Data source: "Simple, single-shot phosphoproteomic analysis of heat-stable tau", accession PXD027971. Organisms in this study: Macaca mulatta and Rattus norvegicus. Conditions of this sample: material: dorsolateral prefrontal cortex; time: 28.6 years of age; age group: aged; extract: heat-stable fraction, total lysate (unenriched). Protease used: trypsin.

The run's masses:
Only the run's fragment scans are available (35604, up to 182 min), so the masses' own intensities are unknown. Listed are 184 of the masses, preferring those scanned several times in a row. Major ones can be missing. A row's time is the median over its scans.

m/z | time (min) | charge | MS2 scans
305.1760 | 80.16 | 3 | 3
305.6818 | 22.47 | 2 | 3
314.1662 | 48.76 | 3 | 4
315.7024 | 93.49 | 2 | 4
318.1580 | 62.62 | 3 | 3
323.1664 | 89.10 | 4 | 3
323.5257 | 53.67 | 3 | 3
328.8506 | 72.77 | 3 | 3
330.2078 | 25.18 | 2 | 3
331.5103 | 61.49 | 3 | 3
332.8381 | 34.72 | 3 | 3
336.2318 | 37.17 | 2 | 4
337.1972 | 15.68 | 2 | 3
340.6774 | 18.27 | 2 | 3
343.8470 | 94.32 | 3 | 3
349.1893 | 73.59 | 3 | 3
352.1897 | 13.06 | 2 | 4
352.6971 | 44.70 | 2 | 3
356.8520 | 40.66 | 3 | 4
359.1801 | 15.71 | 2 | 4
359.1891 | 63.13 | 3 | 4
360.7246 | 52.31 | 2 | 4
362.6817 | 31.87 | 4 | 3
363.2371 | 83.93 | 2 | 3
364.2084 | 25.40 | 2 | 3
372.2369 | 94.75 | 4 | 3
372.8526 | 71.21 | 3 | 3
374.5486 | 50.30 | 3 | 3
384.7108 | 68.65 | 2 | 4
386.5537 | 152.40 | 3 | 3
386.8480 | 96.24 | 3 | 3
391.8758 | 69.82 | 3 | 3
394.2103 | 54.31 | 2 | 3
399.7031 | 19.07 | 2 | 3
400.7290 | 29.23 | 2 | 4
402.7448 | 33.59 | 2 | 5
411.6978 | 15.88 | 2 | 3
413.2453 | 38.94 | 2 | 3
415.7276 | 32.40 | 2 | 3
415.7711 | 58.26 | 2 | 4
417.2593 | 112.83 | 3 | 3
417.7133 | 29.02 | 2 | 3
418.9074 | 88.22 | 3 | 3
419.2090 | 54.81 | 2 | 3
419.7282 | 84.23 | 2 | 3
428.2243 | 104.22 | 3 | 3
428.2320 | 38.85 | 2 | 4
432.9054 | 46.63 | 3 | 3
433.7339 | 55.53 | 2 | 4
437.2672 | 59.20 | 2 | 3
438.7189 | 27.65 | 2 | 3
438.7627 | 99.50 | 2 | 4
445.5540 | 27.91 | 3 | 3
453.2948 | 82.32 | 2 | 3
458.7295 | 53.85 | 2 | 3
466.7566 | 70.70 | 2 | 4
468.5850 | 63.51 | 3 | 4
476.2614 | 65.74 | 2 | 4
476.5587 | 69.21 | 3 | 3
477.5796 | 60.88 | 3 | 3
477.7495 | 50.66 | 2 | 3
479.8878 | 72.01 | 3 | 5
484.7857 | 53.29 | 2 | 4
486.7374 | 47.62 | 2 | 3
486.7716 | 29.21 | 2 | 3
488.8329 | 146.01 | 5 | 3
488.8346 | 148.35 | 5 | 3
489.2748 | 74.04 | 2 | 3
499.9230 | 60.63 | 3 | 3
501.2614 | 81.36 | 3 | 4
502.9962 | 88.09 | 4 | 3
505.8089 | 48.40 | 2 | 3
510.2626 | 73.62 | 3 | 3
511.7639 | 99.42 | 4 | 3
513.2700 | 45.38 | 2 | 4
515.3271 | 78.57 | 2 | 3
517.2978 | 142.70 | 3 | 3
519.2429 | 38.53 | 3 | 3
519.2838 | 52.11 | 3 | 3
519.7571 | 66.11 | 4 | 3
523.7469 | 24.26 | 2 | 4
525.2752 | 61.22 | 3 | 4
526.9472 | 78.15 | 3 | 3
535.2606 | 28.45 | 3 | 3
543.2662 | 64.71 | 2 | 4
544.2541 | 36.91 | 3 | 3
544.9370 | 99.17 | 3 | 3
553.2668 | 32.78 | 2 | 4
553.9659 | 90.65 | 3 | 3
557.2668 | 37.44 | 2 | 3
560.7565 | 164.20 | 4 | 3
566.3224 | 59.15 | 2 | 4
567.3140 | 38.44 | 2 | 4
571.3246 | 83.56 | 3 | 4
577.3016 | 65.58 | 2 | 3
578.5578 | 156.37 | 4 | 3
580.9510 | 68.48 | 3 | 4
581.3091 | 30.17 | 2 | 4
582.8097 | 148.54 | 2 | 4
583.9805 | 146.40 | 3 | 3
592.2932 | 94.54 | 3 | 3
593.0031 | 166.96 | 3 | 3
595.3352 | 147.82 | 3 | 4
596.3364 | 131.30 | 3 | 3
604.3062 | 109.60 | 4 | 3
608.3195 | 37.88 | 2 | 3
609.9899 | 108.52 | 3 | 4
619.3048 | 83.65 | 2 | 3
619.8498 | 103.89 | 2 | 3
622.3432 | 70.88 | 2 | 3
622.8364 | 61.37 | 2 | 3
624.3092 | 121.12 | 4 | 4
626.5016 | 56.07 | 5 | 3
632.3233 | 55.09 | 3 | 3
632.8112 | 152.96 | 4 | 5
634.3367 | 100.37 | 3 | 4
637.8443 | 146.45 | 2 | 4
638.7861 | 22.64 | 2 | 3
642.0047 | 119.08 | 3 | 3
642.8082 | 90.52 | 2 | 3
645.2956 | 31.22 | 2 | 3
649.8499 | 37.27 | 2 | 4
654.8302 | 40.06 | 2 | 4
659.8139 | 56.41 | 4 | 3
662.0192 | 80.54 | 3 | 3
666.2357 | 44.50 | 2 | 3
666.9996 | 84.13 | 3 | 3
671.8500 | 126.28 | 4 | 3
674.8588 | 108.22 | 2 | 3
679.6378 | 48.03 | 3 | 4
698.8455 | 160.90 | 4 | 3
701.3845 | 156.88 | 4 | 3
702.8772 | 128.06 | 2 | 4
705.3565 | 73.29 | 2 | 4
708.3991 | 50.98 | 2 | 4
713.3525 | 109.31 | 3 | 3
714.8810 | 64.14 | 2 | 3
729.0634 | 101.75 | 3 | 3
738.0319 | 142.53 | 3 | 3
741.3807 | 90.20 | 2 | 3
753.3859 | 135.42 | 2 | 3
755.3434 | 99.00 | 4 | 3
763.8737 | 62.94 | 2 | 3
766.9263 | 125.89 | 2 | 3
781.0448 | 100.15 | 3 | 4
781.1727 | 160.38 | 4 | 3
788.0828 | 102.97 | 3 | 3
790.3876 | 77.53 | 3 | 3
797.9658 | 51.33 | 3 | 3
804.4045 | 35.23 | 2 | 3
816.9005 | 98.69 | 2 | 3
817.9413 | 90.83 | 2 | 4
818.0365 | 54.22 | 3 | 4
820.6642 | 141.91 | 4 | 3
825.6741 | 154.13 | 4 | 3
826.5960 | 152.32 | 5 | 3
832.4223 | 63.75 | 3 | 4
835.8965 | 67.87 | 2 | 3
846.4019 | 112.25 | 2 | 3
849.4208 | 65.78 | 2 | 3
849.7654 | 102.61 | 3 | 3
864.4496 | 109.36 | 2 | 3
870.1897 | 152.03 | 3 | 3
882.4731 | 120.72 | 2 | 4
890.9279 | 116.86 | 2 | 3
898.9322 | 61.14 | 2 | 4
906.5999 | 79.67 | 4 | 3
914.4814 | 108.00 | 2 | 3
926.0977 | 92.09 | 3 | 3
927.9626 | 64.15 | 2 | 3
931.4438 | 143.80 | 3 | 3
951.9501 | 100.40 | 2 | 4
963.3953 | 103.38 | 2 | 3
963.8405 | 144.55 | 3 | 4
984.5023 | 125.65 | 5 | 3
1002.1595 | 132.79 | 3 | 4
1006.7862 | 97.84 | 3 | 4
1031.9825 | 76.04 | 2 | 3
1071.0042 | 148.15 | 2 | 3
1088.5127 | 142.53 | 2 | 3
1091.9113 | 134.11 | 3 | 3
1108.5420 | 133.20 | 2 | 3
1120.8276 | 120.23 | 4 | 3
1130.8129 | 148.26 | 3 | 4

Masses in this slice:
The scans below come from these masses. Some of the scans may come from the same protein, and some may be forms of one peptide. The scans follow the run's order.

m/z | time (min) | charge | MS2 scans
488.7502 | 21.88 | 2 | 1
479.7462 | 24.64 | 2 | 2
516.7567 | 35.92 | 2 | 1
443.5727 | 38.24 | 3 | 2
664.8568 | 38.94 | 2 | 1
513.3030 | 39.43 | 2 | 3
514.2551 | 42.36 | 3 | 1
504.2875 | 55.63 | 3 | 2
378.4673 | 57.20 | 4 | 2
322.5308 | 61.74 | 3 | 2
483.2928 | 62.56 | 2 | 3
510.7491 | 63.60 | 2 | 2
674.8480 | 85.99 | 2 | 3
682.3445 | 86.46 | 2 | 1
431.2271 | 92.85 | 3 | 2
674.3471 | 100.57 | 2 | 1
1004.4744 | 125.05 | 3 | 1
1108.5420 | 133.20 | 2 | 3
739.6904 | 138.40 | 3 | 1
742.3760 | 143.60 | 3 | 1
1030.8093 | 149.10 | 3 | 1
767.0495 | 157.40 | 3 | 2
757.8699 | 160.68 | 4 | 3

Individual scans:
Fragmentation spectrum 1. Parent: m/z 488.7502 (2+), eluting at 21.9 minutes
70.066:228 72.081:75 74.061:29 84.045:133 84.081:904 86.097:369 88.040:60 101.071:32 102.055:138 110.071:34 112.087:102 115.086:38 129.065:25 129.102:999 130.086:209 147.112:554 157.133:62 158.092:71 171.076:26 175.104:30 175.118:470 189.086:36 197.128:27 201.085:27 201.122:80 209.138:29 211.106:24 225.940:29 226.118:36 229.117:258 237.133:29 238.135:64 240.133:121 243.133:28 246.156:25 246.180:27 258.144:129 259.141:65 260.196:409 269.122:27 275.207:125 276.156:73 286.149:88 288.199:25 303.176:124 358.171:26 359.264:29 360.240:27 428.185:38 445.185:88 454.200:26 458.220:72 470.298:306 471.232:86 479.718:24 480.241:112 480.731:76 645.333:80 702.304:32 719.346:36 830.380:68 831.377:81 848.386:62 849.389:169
What it could be:
* KEEAEDKK 98%
Protein: Neurofilament heavy polypeptide (NEFH, A0A5F7ZGF5)
Peak assignments: 147.112 = y1+ | 275.207 = y2+ | 719.346 = y6+ | 848.386 = y7+ | 258.144 = b2+ | 458.220 = b4+ | 702.304 = b6+ | 830.380 = b7+ | 129.102 = y1-H2O+ | 130.086 = y1-NH3+ | 831.377 = y7-NH3+ | 240.133 = b2-H2O+ | 480.241 = prec-NH3++ | 84.045 = imm. E-H2O | 84.081 = imm. K-NH3 | 88.040 = imm. D | 102.055 = imm. E

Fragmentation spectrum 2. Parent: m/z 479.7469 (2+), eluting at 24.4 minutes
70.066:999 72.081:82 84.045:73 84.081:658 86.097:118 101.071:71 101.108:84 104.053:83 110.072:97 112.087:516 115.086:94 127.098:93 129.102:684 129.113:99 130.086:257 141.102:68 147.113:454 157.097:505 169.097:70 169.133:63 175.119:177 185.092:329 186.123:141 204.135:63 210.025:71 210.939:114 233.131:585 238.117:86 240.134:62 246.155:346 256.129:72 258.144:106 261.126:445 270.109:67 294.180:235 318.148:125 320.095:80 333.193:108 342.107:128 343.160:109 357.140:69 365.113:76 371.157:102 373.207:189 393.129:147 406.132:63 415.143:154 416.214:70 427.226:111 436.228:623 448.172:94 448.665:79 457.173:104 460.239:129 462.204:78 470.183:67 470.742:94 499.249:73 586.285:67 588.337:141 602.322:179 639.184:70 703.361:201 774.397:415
What it could be:
* SPADKSPEK 99%
Protein: Neurofilament heavy polypeptide (NEFH, A0A5F7ZGF5)
Peak assignments: 147.113 = y1+ | 373.207 = y3+ | 460.239 = y4+ | 588.337 = y5+ | 703.361 = y6+ | 774.397 = y7+ | 436.228 = y8++ | 185.092 = b2+ | 256.129 = b3+ | 371.157 = b4+ | 499.249 = b5+ | 586.285 = b6+ | 129.102 = y1-H2O+ | 130.086 = y1-NH3+ | 258.144 = y2-H2O+ | 427.226 = y8-H2O++ | 238.117 = b3-H2O+ | 157.097 = a2+ | 343.160 = a4+ | 470.742 = prec-H2O++ | 141.102 = int PA-CO | 169.097 = int PA | 70.066 = imm. P | 84.045 = imm. E-H2O | 84.081 = imm. K-NH3 | 101.108 = imm. K

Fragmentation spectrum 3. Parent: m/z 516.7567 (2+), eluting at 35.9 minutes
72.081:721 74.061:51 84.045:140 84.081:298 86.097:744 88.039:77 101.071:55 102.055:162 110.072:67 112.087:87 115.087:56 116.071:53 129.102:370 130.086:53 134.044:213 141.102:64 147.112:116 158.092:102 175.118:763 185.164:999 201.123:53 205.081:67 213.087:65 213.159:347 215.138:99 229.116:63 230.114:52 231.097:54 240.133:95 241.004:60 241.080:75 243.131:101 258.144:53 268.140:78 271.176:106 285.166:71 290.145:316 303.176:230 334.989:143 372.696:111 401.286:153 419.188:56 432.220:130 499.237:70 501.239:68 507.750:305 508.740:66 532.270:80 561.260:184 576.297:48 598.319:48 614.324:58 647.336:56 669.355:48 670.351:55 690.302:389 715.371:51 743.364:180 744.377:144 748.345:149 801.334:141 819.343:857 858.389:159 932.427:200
What it could be:
* QRSELEDR 99%
Protein: Neurofilament heavy polypeptide (NEFH, A0A5F7ZGF5)
Peak assignments: 175.118 = y1+ | 290.145 = y2+ | 419.188 = y3+ | 532.270 = y4+ | 748.345 = y6+ | 285.166 = b2+ | 501.239 = b4+ | 614.324 = b5+ | 743.364 = b6+ | 858.389 = b7+ | 158.092 = y1-NH3+ | 268.140 = b2-NH3+ | 101.071 = a1+ | 715.371 = a6+ | 507.750 = prec-H2O++ | 84.045 = imm. E-H2O | 86.097 = imm. L/I | 88.039 = imm. D | 102.055 = imm. E | 112.087 = imm. R-NH3
Looks chimeric with: VLEEEEQR, 2+, precursor 516.25. Ions: 213.159 = b2+ | 303.176 = y2+ | 432.220 = y3+ | 561.260 = y4+ | 690.302 = y5+ | 819.343 = y6+ | 932.427 = y7+

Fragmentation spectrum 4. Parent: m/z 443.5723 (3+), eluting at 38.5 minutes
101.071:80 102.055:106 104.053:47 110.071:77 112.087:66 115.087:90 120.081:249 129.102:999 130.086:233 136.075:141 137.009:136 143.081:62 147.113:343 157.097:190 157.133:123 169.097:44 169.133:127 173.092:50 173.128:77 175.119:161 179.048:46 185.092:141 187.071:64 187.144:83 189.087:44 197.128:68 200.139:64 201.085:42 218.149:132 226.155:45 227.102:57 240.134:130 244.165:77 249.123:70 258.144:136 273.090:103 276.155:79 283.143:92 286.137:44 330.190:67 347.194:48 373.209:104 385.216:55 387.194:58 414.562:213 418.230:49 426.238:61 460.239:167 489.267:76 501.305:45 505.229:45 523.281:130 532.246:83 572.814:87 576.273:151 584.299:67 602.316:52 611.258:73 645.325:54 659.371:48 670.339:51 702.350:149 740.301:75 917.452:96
What it could be:
* SPVKEEAKSPEK 99%
Protein: Neurofilament heavy polypeptide (NEFH, A0A5F7ZGF5)
Peak assignments: 147.113 = y1+ | 276.155 = y2+ | 373.209 = y3+ | 460.239 = y4+ | 659.371 = y6+ | 330.190 = y6++ | 917.452 = y8+ | 523.281 = y9++ | 572.814 = y10++ | 414.562 = y11+++ | 185.092 = b2+ | 670.339 = b6+ | 129.102 = y1-H2O+ | 130.086 = y1-NH3+ | 258.144 = y2-H2O+ | 426.238 = b8-H2O++ | 157.097 = a2+ | 102.055 = imm. E

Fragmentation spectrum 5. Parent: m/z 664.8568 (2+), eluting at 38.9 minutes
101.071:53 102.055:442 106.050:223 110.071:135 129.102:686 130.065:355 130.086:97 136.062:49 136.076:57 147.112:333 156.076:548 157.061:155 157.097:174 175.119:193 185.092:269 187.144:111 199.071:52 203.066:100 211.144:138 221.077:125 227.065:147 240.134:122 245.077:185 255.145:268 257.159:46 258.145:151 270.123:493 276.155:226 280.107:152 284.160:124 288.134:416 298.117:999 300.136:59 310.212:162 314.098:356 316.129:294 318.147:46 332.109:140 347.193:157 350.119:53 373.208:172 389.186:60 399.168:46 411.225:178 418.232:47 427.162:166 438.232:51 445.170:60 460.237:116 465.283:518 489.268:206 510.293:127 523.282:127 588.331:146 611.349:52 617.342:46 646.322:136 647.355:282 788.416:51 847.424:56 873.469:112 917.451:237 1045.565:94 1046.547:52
The same neutral mass as scan 4, in a different charge state and at about the same time. The peaks in common include that scan's b2+, y1+, y2+, y3+, y4+, y8+ and y9++.
What it could be:
* SPVKEEAKSPEK 99%
Protein: Neurofilament heavy polypeptide (NEFH, A0A5F7ZGF5)
Peak assignments: 147.112 = y1+ | 276.155 = y2+ | 373.208 = y3+ | 460.237 = y4+ | 588.331 = y5+ | 788.416 = y7+ | 917.451 = y8+ | 1045.565 = y9+ | 523.282 = y9++ | 185.092 = b2+ | 284.160 = b3+ | 129.102 = y1-H2O+ | 130.086 = y1-NH3+ | 258.145 = y2-H2O+ | 157.097 = a2+ | 102.055 = imm. E

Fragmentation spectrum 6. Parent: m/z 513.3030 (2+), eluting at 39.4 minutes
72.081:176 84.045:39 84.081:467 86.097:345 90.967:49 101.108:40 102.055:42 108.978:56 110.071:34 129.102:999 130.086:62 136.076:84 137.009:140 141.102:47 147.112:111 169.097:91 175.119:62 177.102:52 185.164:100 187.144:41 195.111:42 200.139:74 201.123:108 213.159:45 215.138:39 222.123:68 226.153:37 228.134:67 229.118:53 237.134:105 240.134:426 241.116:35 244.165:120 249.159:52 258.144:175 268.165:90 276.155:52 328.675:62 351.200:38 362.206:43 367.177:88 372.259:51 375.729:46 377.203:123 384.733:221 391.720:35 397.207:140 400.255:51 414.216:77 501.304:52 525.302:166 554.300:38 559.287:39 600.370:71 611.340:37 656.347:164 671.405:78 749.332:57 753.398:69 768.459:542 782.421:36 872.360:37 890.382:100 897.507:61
What it could be:
* KEPAVEKPK 99%
Protein: Neurofilament heavy polypeptide (NEFH, A0A5F7ZGF5)
Peak assignments: 147.112 = y1+ | 244.165 = y2+ | 372.259 = y3+ | 501.304 = y4+ | 600.370 = y5+ | 671.405 = y6+ | 768.459 = y7+ | 384.733 = y7++ | 897.507 = y8+ | 258.144 = b2+ | 525.302 = b5+ | 391.720 = b7++ | 129.102 = y1-H2O+ | 130.086 = y1-NH3+ | 226.153 = y2-H2O+ | 375.729 = y7-H2O++ | 240.134 = b2-H2O+ | 241.116 = b2-NH3+ | 101.108 = a1+ | 268.165 = int PAV | 397.207 = int EPAV | 72.081 = imm. V | 84.045 = imm. E-H2O | 84.081 = imm. K-NH3 | 102.055 = imm. E

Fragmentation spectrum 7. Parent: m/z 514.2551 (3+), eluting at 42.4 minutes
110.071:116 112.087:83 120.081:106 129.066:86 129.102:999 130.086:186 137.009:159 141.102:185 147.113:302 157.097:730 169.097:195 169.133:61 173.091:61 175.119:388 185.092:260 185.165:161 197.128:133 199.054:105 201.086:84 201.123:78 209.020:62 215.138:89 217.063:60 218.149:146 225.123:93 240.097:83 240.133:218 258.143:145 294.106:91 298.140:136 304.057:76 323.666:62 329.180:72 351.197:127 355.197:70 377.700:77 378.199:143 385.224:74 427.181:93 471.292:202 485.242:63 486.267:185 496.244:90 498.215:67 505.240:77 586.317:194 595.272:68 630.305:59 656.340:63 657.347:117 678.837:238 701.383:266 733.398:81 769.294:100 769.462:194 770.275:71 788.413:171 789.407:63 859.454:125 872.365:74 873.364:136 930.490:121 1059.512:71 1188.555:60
What it could be:
* SPPAEEAASPEKEAK 99%
Protein: Neurofilament heavy polypeptide (NEFH, A0A5F7ZGF5)
Peak assignments: 147.113 = y1+ | 218.149 = y2+ | 701.383 = y6+ | 351.197 = y6++ | 788.413 = y7+ | 859.454 = y8+ | 930.490 = y9+ | 1059.512 = y10+ | 1188.555 = y11+ | 630.305 = y12++ | 678.837 = y13++ | 485.242 = y14+++ | 185.092 = b2+ | 129.102 = y1-H2O+ | 130.086 = y1-NH3+ | 201.123 = y2-NH3+ | 329.180 = y3-H2O+ | 586.317 = y5-H2O+ | 157.097 = a2+ | 298.140 = int PAE | 355.197 = int PEK | 427.181 = int PAEE | 498.215 = int PAEEA | 595.272 = int PPAEEA

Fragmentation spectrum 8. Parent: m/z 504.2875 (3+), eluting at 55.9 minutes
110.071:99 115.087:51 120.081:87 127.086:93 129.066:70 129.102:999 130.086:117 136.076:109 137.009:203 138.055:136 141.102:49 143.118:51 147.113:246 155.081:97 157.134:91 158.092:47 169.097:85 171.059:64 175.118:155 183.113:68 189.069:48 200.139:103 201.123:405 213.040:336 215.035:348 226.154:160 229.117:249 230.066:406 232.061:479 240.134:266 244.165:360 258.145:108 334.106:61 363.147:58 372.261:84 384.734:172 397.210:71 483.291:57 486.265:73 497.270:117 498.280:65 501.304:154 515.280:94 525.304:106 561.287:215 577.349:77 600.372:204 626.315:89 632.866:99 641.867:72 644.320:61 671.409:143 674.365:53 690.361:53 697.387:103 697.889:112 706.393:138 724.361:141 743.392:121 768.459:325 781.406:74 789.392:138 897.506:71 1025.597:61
Relative to scan 6, this peptide measures about 485.25 Da heavier. The peaks in common include scan 6's y2+, y3+, y4+, y5+, y6+, y7+, y7++ and y8+. Moved by the same mass: scan 6's b2+ to 743.392 (b6+ here).
What it could be:
* VEEKKEPAVEKPK 99%
Protein: Neurofilament heavy polypeptide (NEFH, A0A5F7ZGF5)
Peak assignments: 147.113 = y1+ | 244.165 = y2+ | 372.261 = y3+ | 501.304 = y4+ | 600.372 = y5+ | 671.409 = y6+ | 768.459 = y7+ | 384.734 = y7++ | 897.506 = y8+ | 1025.597 = y9+ | 577.349 = y10++ | 641.867 = y11++ | 706.393 = y12++ | 229.117 = b2+ | 743.392 = b6+ | 129.102 = y1-H2O+ | 130.086 = y1-NH3+ | 226.154 = y2-H2O+ | 483.291 = y4-H2O+ | 632.866 = y11-H2O++ | 697.387 = y12-H2O++ | 497.270 = b9-NH3++ | 561.287 = b10-H2O++ | 674.365 = b12-NH3++ | 201.123 = a2+ | 498.280 = prec-H2O+++ | 141.102 = int PA-CO | 169.097 = int PA | 240.134 = int EK-H2O | 258.145 = int EK | 397.210 = int EPAV | 515.280 = int EEKK | 525.304 = int PAVEK | 697.889 = y12-H2O++ M+1

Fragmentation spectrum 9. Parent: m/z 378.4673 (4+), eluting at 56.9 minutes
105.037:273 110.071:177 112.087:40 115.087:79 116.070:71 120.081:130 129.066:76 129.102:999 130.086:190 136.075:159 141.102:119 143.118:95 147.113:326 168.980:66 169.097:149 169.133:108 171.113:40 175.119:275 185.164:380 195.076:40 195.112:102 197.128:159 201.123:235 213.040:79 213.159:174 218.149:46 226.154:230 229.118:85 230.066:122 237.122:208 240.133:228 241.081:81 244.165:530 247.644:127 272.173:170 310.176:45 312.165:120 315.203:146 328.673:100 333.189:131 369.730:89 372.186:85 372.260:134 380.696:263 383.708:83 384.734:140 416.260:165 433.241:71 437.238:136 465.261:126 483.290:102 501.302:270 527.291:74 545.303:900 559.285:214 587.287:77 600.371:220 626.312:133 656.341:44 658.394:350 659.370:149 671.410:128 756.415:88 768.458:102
Same neutral mass as scan 8, in a different charge state. Shared peaks include scan 8's y1+, y2+, y3+, y4+, y5+, y6+, y7+ and y7++.
What it could be:
* VEEKKEPAVEKPK 99%
Protein: Neurofilament heavy polypeptide (NEFH, A0A5F7ZGF5)
Peak assignments: 147.113 = y1+ | 244.165 = y2+ | 372.260 = y3+ | 501.302 = y4+ | 600.371 = y5+ | 671.410 = y6+ | 768.458 = y7+ | 384.734 = y7++ | 229.118 = b2+ | 129.102 = y1-H2O+ | 130.086 = y1-NH3+ | 226.154 = y2-H2O+ | 483.290 = y4-H2O+ | 201.123 = a2+

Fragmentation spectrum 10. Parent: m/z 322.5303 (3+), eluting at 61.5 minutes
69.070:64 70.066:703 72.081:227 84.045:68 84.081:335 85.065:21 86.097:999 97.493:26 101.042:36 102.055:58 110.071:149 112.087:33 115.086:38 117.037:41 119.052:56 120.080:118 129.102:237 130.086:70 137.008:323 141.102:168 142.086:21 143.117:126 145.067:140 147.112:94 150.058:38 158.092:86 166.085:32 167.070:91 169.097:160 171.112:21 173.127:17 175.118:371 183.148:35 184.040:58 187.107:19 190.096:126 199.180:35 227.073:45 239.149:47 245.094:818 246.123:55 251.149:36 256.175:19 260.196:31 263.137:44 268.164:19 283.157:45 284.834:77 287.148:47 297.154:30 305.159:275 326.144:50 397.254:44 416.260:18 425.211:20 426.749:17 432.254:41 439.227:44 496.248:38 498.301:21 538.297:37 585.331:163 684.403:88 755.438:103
What it could be:
* IPAVSTHIK 99%
Protein: Neurofilament heavy polypeptide (NEFH, A0A5F7ZGF5)
Peak assignments: 147.112 = y1+ | 260.196 = y2+ | 397.254 = y3+ | 498.301 = y4+ | 585.331 = y5+ | 684.403 = y6+ | 755.438 = y7+ | 426.749 = y8++ | 284.834 = y8+++ | 129.102 = y1-H2O+ | 130.086 = y1-NH3+ | 183.148 = a2+ | 268.164 = int PAV | 326.144 = int STH | 425.211 = int VSTH | 439.227 = int STHI | 70.066 = imm. P | 72.081 = imm. V | 84.081 = imm. K-NH3 | 86.097 = imm. L/I | 110.071 = imm. H

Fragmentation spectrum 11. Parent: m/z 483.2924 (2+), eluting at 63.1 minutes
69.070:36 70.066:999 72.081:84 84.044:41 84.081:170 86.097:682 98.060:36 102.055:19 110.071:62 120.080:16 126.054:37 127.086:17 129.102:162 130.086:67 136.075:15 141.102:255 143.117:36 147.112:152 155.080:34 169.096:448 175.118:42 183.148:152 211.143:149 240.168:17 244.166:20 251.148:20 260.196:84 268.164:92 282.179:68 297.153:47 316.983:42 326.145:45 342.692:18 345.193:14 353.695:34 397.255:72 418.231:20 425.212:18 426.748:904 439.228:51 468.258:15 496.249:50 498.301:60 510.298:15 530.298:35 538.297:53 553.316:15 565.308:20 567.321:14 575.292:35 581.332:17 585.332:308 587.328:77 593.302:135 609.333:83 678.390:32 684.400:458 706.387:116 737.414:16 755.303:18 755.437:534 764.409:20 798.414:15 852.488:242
The same neutral mass as scan 10, in a different charge state, but 2 min later. Recurring here: scan 10's y1+, y2+, y3+, y4+, y5+, y6+, y7+ and y8++.
What it could be:
* IPAVSTHIK 99%
Protein: Neurofilament heavy polypeptide (NEFH, A0A5F7ZGF5)
Peak assignments: 147.112 = y1+ | 260.196 = y2+ | 397.255 = y3+ | 498.301 = y4+ | 585.332 = y5+ | 684.400 = y6+ | 755.437 = y7+ | 852.488 = y8+ | 426.748 = y8++ | 211.143 = b2+ | 282.179 = b3+ | 706.387 = b7+ | 353.695 = b7++ | 129.102 = y1-H2O+ | 130.086 = y1-NH3+ | 567.321 = y5-H2O+ | 418.231 = y8-NH3++ | 183.148 = a2+ | 678.390 = a7+ | 141.102 = int PA-CO | 169.096 = int PA | 251.148 = int HI | 268.164 = int PAV | 326.145 = int STH | 425.212 = int VSTH | 439.228 = int STHI | 593.302 = int PAVSTH | 70.066 = imm. P | 72.081 = imm. V | 84.081 = imm. K-NH3 | 86.097 = imm. L/I | 110.071 = imm. H
Looks chimeric with: GRKGPGPGGPGGAGVAR, 3+, precursor 483.27. Ions: 175.118 = y1+ | 530.298 = y6+ | 553.316 = b6+ | 764.409 = b9+ | 798.414 = y10+

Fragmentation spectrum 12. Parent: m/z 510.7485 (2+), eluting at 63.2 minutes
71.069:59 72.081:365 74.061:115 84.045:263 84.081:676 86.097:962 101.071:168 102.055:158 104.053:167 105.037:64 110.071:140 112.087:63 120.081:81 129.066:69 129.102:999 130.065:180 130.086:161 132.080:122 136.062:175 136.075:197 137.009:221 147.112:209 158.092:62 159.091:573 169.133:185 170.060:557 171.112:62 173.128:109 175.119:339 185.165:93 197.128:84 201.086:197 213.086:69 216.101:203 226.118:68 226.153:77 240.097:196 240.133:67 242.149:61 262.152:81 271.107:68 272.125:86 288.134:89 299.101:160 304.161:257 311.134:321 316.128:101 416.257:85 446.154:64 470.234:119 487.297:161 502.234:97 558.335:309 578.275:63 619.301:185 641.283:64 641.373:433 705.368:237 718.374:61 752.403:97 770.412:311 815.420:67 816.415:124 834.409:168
What it could be:
* WEM(ox)AAQLR 99%
Protein: Neurofilament heavy polypeptide (NEFH, A0A5F7ZGF5)
Peak assignments: 175.119 = y1+ | 416.257 = y3+ | 487.297 = y4+ | 558.335 = y5+ | 705.368 = y6+ | 834.409 = y7+ | 316.128 = b2+ | 158.092 = y1-NH3+ | 641.373 = y6-CH4SO+ | 770.412 = y7-CH4SO+ | 288.134 = a2+ | 502.234 = prec-NH3++ | 84.045 = imm. E-H2O | 86.097 = imm. L/I | 101.071 = imm. Q | 102.055 = imm. E | 104.053 = imm. M | 112.087 = imm. R-NH3 | 159.091 = imm. W
Looks chimeric with: SPQAQEAPVSIDER, 3+, precursor 509.59. Ions: 304.161 = y2+ | 619.301 = y5+ | 641.283 = b6+ | 718.374 = y6+ | 815.420 = y7+

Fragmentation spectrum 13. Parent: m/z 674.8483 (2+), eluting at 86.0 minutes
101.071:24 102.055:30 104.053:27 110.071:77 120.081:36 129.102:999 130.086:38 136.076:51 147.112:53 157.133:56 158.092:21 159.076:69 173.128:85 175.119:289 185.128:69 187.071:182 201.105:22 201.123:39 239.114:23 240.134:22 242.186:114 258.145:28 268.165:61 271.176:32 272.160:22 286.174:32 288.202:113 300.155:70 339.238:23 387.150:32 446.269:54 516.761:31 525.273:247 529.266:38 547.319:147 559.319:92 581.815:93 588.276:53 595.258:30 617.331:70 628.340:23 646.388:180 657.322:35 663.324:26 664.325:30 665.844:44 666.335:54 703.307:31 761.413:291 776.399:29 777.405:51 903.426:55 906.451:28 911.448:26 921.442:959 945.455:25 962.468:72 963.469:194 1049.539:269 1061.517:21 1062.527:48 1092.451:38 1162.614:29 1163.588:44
What it could be:
* DALKC(cam)DVTSALR 99%
Protein: Neurofilament heavy polypeptide (NEFH, A0A5F7ZGF5)
Peak assignments: 175.119 = y1+ | 288.202 = y2+ | 446.269 = y4+ | 547.319 = y5+ | 646.388 = y6+ | 761.413 = y7+ | 921.442 = y8+ | 1049.539 = y9+ | 525.273 = y9++ | 1162.614 = y10+ | 581.815 = y10++ | 617.331 = y11++ | 187.071 = b2+ | 300.155 = b3+ | 588.276 = b5+ | 703.307 = b6+ | 903.426 = b8+ | 158.092 = y1-NH3+ | 271.176 = y2-NH3+ | 516.761 = y9-NH3++ | 159.076 = a2+ | 272.160 = a3+ | 665.844 = prec-H2O++ | 666.335 = prec-NH3++ | 157.133 = int AL-CO | 173.128 = int VT-CO | 185.128 = int AL | 201.123 = int VT | 242.186 = int LK

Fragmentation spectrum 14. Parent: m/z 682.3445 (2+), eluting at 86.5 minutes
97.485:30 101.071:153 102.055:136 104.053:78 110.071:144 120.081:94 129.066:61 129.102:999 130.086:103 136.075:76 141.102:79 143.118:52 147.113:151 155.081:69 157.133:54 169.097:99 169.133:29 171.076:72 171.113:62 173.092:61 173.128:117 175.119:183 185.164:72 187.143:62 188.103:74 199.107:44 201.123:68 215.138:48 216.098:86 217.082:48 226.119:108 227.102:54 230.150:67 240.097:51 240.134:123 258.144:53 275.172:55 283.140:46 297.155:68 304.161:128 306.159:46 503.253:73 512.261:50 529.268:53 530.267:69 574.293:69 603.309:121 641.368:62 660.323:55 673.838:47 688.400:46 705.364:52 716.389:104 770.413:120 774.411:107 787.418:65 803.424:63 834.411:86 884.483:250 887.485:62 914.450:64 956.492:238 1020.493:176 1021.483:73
Relative to scan 12, the neutral mass is about 343.19 Da heavier. The peaks in common include that scan's y1+, y6+ and y7+.
What it could be:
* NTKWEM(ox)AAQLR 90%
Protein: Neurofilament heavy polypeptide (NEFH, A0A5F7ZGF5)
Peak assignments: 175.119 = y1+ | 705.364 = y6+ | 834.411 = y7+ | 1020.493 = y8+ | 216.098 = b2+ | 530.267 = b4+ | 641.368 = y6-CH4SO+ | 770.413 = y7-CH4SO+ | 956.492 = y8-CH4SO+ | 512.261 = b4-H2O+ | 188.103 = a2+ | 673.838 = prec-NH3++ | 101.071 = imm. Q | 102.055 = imm. E | 104.053 = imm. M

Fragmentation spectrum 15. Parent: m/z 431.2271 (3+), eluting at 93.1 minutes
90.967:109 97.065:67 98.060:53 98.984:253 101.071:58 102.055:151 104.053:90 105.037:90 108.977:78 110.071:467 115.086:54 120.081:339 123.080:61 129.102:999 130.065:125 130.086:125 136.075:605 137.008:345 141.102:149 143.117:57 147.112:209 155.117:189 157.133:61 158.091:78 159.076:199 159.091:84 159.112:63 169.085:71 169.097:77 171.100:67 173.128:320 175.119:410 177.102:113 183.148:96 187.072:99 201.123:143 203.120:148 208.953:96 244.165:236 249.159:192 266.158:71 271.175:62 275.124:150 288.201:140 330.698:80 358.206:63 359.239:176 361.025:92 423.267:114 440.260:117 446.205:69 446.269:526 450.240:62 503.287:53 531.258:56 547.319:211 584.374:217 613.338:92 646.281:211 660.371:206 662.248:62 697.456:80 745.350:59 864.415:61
Against scan 13, this peptide measures about 57.02 Da lighter. Recurring here: scan 13's b2+, y1+, y2+, y4+ and y5+. Shifted by that mass: scan 13's b5+ to 531.258, b6+ to 646.281, y8+ to 864.415.
What it could be:
* DALKCDVTSALR 99%
Protein: Neurofilament heavy polypeptide (NEFH, A0A5F7ZGF5)
Peak assignments: 175.119 = y1+ | 288.201 = y2+ | 359.239 = y3+ | 446.269 = y4+ | 547.319 = y5+ | 864.415 = y8+ | 187.072 = b2+ | 531.258 = b5+ | 646.281 = b6+ | 745.350 = b7+ | 158.091 = y1-NH3+ | 271.175 = y2-NH3+ | 159.076 = a2+ | 446.205 = int KCDV

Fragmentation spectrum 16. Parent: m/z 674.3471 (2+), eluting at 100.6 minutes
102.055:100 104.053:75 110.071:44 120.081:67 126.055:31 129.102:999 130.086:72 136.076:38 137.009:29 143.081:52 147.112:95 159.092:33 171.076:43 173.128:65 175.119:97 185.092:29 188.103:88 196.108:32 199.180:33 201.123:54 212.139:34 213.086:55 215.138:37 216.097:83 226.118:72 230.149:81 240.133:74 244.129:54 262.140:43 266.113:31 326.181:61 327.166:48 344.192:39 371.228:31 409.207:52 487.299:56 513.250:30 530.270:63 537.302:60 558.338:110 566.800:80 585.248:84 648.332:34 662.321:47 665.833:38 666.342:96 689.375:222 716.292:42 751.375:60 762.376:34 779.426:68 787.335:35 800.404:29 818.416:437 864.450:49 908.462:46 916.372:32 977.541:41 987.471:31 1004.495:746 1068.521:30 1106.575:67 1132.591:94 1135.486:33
Relative to scan 14, this peptide measures about 15.99 Da lighter. Recurring here: scan 14's b2+, b4+ and y1+. Shifted by that mass: that scan's y6+ to 689.375, y7+ to 818.416, y8+ to 1004.495.
What it could be:
* NTKWEMAAQLR 99%
Protein: Neurofilament heavy polypeptide (NEFH, A0A5F7ZGF5)
Peak assignments: 175.119 = y1+ | 487.299 = y4+ | 558.338 = y5+ | 689.375 = y6+ | 818.416 = y7+ | 1004.495 = y8+ | 1132.591 = y9+ | 566.800 = y9++ | 216.097 = b2+ | 344.192 = b3+ | 530.270 = b4+ | 800.404 = y7-H2O+ | 987.471 = y8-NH3+ | 326.181 = b3-H2O+ | 327.166 = b3-NH3+ | 513.250 = b4-NH3+ | 188.103 = a2+ | 665.833 = prec-NH3++ | 143.081 = int AA | 212.139 = int TK-H2O | 230.149 = int TK | 102.055 = imm. E | 104.053 = imm. M | 159.092 = imm. W

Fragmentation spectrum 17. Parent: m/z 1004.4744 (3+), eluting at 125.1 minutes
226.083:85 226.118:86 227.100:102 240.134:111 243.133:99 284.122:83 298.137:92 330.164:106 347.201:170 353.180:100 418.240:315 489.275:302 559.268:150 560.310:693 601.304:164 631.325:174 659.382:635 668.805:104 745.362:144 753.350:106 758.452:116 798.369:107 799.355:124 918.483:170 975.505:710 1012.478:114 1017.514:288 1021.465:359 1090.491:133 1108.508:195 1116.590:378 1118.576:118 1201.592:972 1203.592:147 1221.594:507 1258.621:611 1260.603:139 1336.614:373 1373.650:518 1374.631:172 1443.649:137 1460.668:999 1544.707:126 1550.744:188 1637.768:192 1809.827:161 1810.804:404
What it could be:
* FRGAGAASSTDSLDTLSN(deam)GPEGC(cam)VVAAATAR as its M+1 isotope 90%
Protein: Neurofilament heavy polypeptide (NEFH, A0A5F7ZGF5)
Peak assignments: 347.201 = y3+ | 418.240 = y4+ | 489.275 = y5+ | 560.310 = y6+ | 659.382 = y7+ | 758.452 = y8+ | 918.483 = y9+ | 975.505 = y10+ | 1201.592 = y12+ | 601.304 = y12++ | 1258.621 = y13+ | 1373.650 = y14+ | 1460.668 = y15+ | 631.325 = b7+ | 1021.465 = b11+ | 1108.508 = b12+ | 1221.594 = b13+ | 1336.614 = b14+ | 668.805 = b14++ | 1550.744 = b16+ | 1637.768 = b17+ | 1809.827 = b19+ | 1443.649 = y15-NH3+ | 1090.491 = b12-H2O+ | 1203.592 = b13-H2O+ | 1374.631 = b29-NH3++ | 227.100 = int PE | 284.122 = int GPE | 330.164 = int LDT

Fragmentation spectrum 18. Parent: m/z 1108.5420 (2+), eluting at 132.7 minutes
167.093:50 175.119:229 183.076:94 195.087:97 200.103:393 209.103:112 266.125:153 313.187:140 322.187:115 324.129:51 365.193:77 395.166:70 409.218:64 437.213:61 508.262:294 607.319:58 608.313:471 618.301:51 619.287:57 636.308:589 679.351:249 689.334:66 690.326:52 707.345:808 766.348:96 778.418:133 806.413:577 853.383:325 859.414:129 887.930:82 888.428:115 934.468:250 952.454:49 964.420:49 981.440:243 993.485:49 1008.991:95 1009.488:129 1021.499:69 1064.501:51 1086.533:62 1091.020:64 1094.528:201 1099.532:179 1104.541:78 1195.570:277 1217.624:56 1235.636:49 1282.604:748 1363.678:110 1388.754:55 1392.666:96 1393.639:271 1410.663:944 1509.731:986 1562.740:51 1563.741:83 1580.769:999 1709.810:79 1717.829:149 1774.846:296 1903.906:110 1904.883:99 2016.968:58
What it could be:
* AQLEGHAVQSTLQSEEWFR 99%
Protein: Neurofilament heavy polypeptide (NEFH, A0A5F7ZGF5)
Peak assignments: 175.119 = y1+ | 322.187 = y2+ | 508.262 = y3+ | 766.348 = y5+ | 853.383 = y6+ | 981.440 = y7+ | 1094.528 = y8+ | 1195.570 = y9+ | 1282.604 = y10+ | 1410.663 = y11+ | 1509.731 = y12+ | 1580.769 = y13+ | 1717.829 = y14+ | 859.414 = y14++ | 1774.846 = y15+ | 887.930 = y15++ | 952.454 = y16++ | 2016.968 = y17+ | 1008.991 = y17++ | 200.103 = b2+ | 313.187 = b3+ | 636.308 = b6+ | 707.345 = b7+ | 806.413 = b8+ | 934.468 = b9+ | 1021.499 = b10+ | 1235.636 = b12+ | 964.420 = y7-NH3+ | 1393.639 = y11-NH3+ | 1563.741 = y13-NH3+ | 1064.501 = y18-NH3++ | 183.076 = b2-NH3+ | 618.301 = b6-H2O+ | 619.287 = b6-NH3+ | 689.334 = b7-H2O+ | 1104.541 = b11-H2O+ | 1217.624 = b12-H2O+ | 1562.740 = b15-NH3+ | 608.313 = a6+ | 679.351 = a7+ | 778.418 = a8+ | 1099.532 = prec-H2O++ | 167.093 = int GH-CO | 195.087 = int GH | 209.103 = int HA | 266.125 = int GHA | 324.129 = int EGH | 365.193 = int GHAV | 395.166 = int EGHA | 437.213 = int LEGH | 888.428 = y15++ M+1 | 1009.488 = y17++ M+1

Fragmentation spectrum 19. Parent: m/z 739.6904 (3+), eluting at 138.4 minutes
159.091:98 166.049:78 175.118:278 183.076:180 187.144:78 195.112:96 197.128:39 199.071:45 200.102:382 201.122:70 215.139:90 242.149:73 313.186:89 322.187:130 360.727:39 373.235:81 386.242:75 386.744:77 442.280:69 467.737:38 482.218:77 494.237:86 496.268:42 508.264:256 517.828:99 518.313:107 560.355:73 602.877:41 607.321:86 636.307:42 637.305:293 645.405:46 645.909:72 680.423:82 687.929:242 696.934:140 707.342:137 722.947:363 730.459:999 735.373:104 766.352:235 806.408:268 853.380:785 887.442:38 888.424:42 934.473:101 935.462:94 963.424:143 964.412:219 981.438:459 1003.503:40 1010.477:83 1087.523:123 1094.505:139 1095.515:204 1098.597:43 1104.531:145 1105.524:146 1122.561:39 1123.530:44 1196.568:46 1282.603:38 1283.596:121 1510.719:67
What it could be: none found

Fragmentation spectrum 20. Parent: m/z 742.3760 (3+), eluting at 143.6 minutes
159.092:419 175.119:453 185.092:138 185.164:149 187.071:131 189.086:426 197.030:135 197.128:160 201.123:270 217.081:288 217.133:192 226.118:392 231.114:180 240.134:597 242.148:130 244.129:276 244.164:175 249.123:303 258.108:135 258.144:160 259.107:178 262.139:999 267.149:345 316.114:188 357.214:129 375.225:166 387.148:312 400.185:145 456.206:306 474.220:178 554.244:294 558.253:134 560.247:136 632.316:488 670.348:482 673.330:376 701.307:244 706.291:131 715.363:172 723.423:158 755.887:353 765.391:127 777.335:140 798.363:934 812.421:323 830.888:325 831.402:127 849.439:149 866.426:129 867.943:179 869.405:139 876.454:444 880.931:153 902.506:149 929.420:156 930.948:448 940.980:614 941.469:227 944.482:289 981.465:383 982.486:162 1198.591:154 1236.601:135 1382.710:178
What it could be:
* SEKEQLQALNDRFAGYIDK 99%
Protein: Neurofilament heavy polypeptide (NEFH, A0A5F7ZGF5)
Peak assignments: 262.139 = y2+ | 375.225 = y3+ | 1198.591 = y10+ | 1382.710 = y12+ | 755.887 = y13++ | 812.421 = y14++ | 876.454 = y15++ | 940.980 = y16++ | 217.081 = b2+ | 474.220 = b4+ | 715.363 = b6+ | 982.486 = b17++ | 244.129 = y2-H2O+ | 357.214 = y3-H2O+ | 867.943 = y15-NH3++ | 456.206 = b4-H2O+ | 189.086 = a2+

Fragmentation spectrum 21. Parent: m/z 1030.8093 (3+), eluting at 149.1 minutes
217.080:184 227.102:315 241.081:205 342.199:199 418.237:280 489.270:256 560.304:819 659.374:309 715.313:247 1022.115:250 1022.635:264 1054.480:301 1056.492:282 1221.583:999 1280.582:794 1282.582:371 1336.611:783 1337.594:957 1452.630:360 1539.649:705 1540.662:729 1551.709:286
What it could be:
* FRGAGAASSTDSLDTLS(ph)NGPEGC(cam)VVAAATAR as its M+1 isotope 60%
* FRGAGAASSTDSLDTLS(ph)N(deam)GPEGC(cam)VVAAATAR 10%
* FRGAGAASSTDSLDT(ph)LSNGPEGC(cam)VVAAATAR as its M+1 isotope 5%
* something unlisted 25%
Protein: Neurofilament heavy polypeptide (NEFH, A0A5F7ZGF5), if the peptide is right
Peak assignments for the leading candidate: 418.237 = y4+ | 489.270 = y5+ | 659.374 = y7+ | 1539.649 = y15+ | 560.304 = b6+ | 1221.583 = b13+ | 1336.611 = b14+ | 1280.582 = y27-H3PO4++ | 217.080 = int TD | 227.102 = int PE | 1540.662 = y15+ M+1

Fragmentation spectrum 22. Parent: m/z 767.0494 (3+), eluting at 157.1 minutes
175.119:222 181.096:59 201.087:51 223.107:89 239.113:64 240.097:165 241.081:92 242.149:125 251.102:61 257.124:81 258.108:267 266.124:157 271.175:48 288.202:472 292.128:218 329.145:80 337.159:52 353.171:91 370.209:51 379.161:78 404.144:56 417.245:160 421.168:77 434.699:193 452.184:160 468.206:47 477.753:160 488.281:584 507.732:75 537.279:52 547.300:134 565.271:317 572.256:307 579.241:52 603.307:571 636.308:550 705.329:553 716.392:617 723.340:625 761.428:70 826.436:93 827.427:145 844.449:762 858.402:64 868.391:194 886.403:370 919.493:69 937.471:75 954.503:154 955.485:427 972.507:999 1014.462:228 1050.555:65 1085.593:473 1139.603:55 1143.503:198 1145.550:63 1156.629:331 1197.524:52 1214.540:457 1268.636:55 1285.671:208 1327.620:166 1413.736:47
What it could be:
* HQADIASYQEAIQQLDAELR 99%
Protein: Neurofilament heavy polypeptide (NEFH, A0A5F7ZGF5)
Peak assignments: 175.119 = y1+ | 288.202 = y2+ | 417.245 = y3+ | 488.281 = y4+ | 603.307 = y5+ | 716.392 = y6+ | 844.449 = y7+ | 972.507 = y8+ | 1085.593 = y9+ | 1156.629 = y10+ | 1285.671 = y11+ | 1413.736 = y12+ | 266.124 = b2+ | 337.159 = b3+ | 452.184 = b4+ | 565.271 = b5+ | 636.308 = b6+ | 723.340 = b7+ | 886.403 = b8+ | 1014.462 = b9+ | 507.732 = b9++ | 1143.503 = b10+ | 572.256 = b10++ | 1214.540 = b11+ | 1327.620 = b12+ | 271.175 = y2-NH3+ | 826.436 = y7-H2O+ | 827.427 = y7-NH3+ | 954.503 = y8-H2O+ | 955.485 = y8-NH3+ | 477.753 = y8-H2O++ | 1139.603 = y10-NH3+ | 1268.636 = y11-NH3+ | 705.329 = b7-H2O+ | 353.171 = b7-H2O++ | 868.391 = b8-H2O+ | 434.699 = b8-H2O++ | 1197.524 = b11-NH3+ | 537.279 = a5+ | 858.402 = a8+ | 201.087 = int EA | 223.107 = int SY-CO | 240.097 = int QE-H2O | 242.149 = int IQ | 251.102 = int SY | 257.124 = int QQ | 258.108 = int QE | 292.128 = int YQ | 329.145 = int QEA | 370.209 = int IQQ | 379.161 = int SYQ | 421.168 = int YQE

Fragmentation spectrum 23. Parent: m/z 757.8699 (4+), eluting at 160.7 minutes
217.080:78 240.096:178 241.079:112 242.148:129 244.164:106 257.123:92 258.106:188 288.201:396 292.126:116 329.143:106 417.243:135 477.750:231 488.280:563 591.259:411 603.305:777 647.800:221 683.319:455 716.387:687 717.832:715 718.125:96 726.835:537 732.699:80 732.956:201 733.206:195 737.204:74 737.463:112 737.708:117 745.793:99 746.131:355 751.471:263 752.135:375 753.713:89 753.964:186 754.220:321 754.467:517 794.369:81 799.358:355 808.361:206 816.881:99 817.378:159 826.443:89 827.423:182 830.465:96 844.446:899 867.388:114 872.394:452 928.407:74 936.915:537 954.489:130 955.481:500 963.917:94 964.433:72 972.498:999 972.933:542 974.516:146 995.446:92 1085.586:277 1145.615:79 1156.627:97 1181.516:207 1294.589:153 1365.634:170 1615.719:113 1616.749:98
Relative to scan 22, this peptide measures about 729.32 Da heavier. Recurring here: that scan's y3+, y4+, y5+, y6+, y7+, y8+, y9+ and y10+. Moved by the same mass: scan 22's b2+ to 995.446 (b8+ here), b4+ to 1181.516 (b10+ here), b5+ to 1294.589 (b11+ here), b6+ to 1365.634 (b12+ here), b8+ to 1615.719 (b14+ here).
What it could be:
* SELEDRHQADIASYQEAIQQLDAELR 99%
Protein: Neurofilament heavy polypeptide (NEFH, A0A5F7ZGF5)
Peak assignments: 288.201 = y2+ | 417.243 = y3+ | 488.280 = y4+ | 603.305 = y5+ | 716.387 = y6+ | 844.446 = y7+ | 972.498 = y8+ | 1085.586 = y9+ | 1156.627 = y10+ | 217.080 = b2+ | 867.388 = b7+ | 995.446 = b8+ | 1181.516 = b10+ | 591.259 = b10++ | 1294.589 = b11+ | 647.800 = b11++ | 1365.634 = b12+ | 683.319 = b12++ | 726.835 = b13++ | 1615.719 = b14+ | 808.361 = b14++ | 872.394 = b15++ | 936.915 = b16++ | 826.443 = y7-H2O+ | 827.423 = y7-NH3+ | 954.489 = y8-H2O+ | 955.481 = y8-NH3+ | 477.750 = y8-H2O++ | 717.832 = b13-H2O++ | 799.358 = b14-H2O++ | 928.407 = b16-NH3++ | 963.917 = b17-NH3++ | 240.096 = int QE-H2O | 242.148 = int IQ | 257.123 = int QQ | 258.106 = int QE | 292.126 = int YQ | 329.143 = int QEA

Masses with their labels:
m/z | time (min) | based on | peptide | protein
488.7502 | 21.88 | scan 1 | KEEAEDKK | NEFH
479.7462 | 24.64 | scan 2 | SPADKSPEK | NEFH
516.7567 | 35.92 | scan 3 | QRSELEDR | NEFH
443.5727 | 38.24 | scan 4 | SPVKEEAKSPEK | NEFH
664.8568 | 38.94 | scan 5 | SPVKEEAKSPEK | NEFH
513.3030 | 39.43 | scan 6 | KEPAVEKPK | NEFH
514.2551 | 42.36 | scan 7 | SPPAEEAASPEKEAK | NEFH
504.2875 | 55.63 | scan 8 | VEEKKEPAVEKPK | NEFH
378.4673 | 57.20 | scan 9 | VEEKKEPAVEKPK | NEFH
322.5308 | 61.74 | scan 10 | IPAVSTHIK | NEFH
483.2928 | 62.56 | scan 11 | IPAVSTHIK | NEFH
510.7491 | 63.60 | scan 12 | WEM(ox)AAQLR | NEFH
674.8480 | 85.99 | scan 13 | DALKC(cam)DVTSALR | NEFH
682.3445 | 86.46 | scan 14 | NTKWEM(ox)AAQLR | NEFH
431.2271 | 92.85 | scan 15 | DALKCDVTSALR | NEFH
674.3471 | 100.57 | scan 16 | NTKWEMAAQLR | NEFH
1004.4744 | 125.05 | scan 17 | FRGAGAASSTDSLDTLSN(deam)GPEGC(cam)VVAAATAR as its M+1 isotope | NEFH
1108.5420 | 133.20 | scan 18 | AQLEGHAVQSTLQSEEWFR | NEFH
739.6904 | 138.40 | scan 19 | unknown | -
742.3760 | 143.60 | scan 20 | SEKEQLQALNDRFAGYIDK | NEFH
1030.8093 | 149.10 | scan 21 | FRGAGAASSTDSLDTLS(ph)NGPEGC(cam)VVAAATAR as its M+1 isotope (uncertain) | NEFH, if the peptide is right
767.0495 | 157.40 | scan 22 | HQADIASYQEAIQQLDAELR | NEFH
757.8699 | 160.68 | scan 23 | SELEDRHQADIASYQEAIQQLDAELR | NEFH

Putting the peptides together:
- Scans 1, 2, 3, 4, 5, 6, 7, 8, 9, 10, 11, 12, 13, 14, 15, 16, 17, 18, 20, 22 and 23: 16 peptides of Neurofilament heavy polypeptide (NEFH, A0A5F7ZGF5). These scans cover residues 65-114, 261-272, 276-294, 345-383, 429-437, 503-517, 653-664, 773-781, 869-881 and 889-896 of its 1017 residues. Scan 21 may belong here too.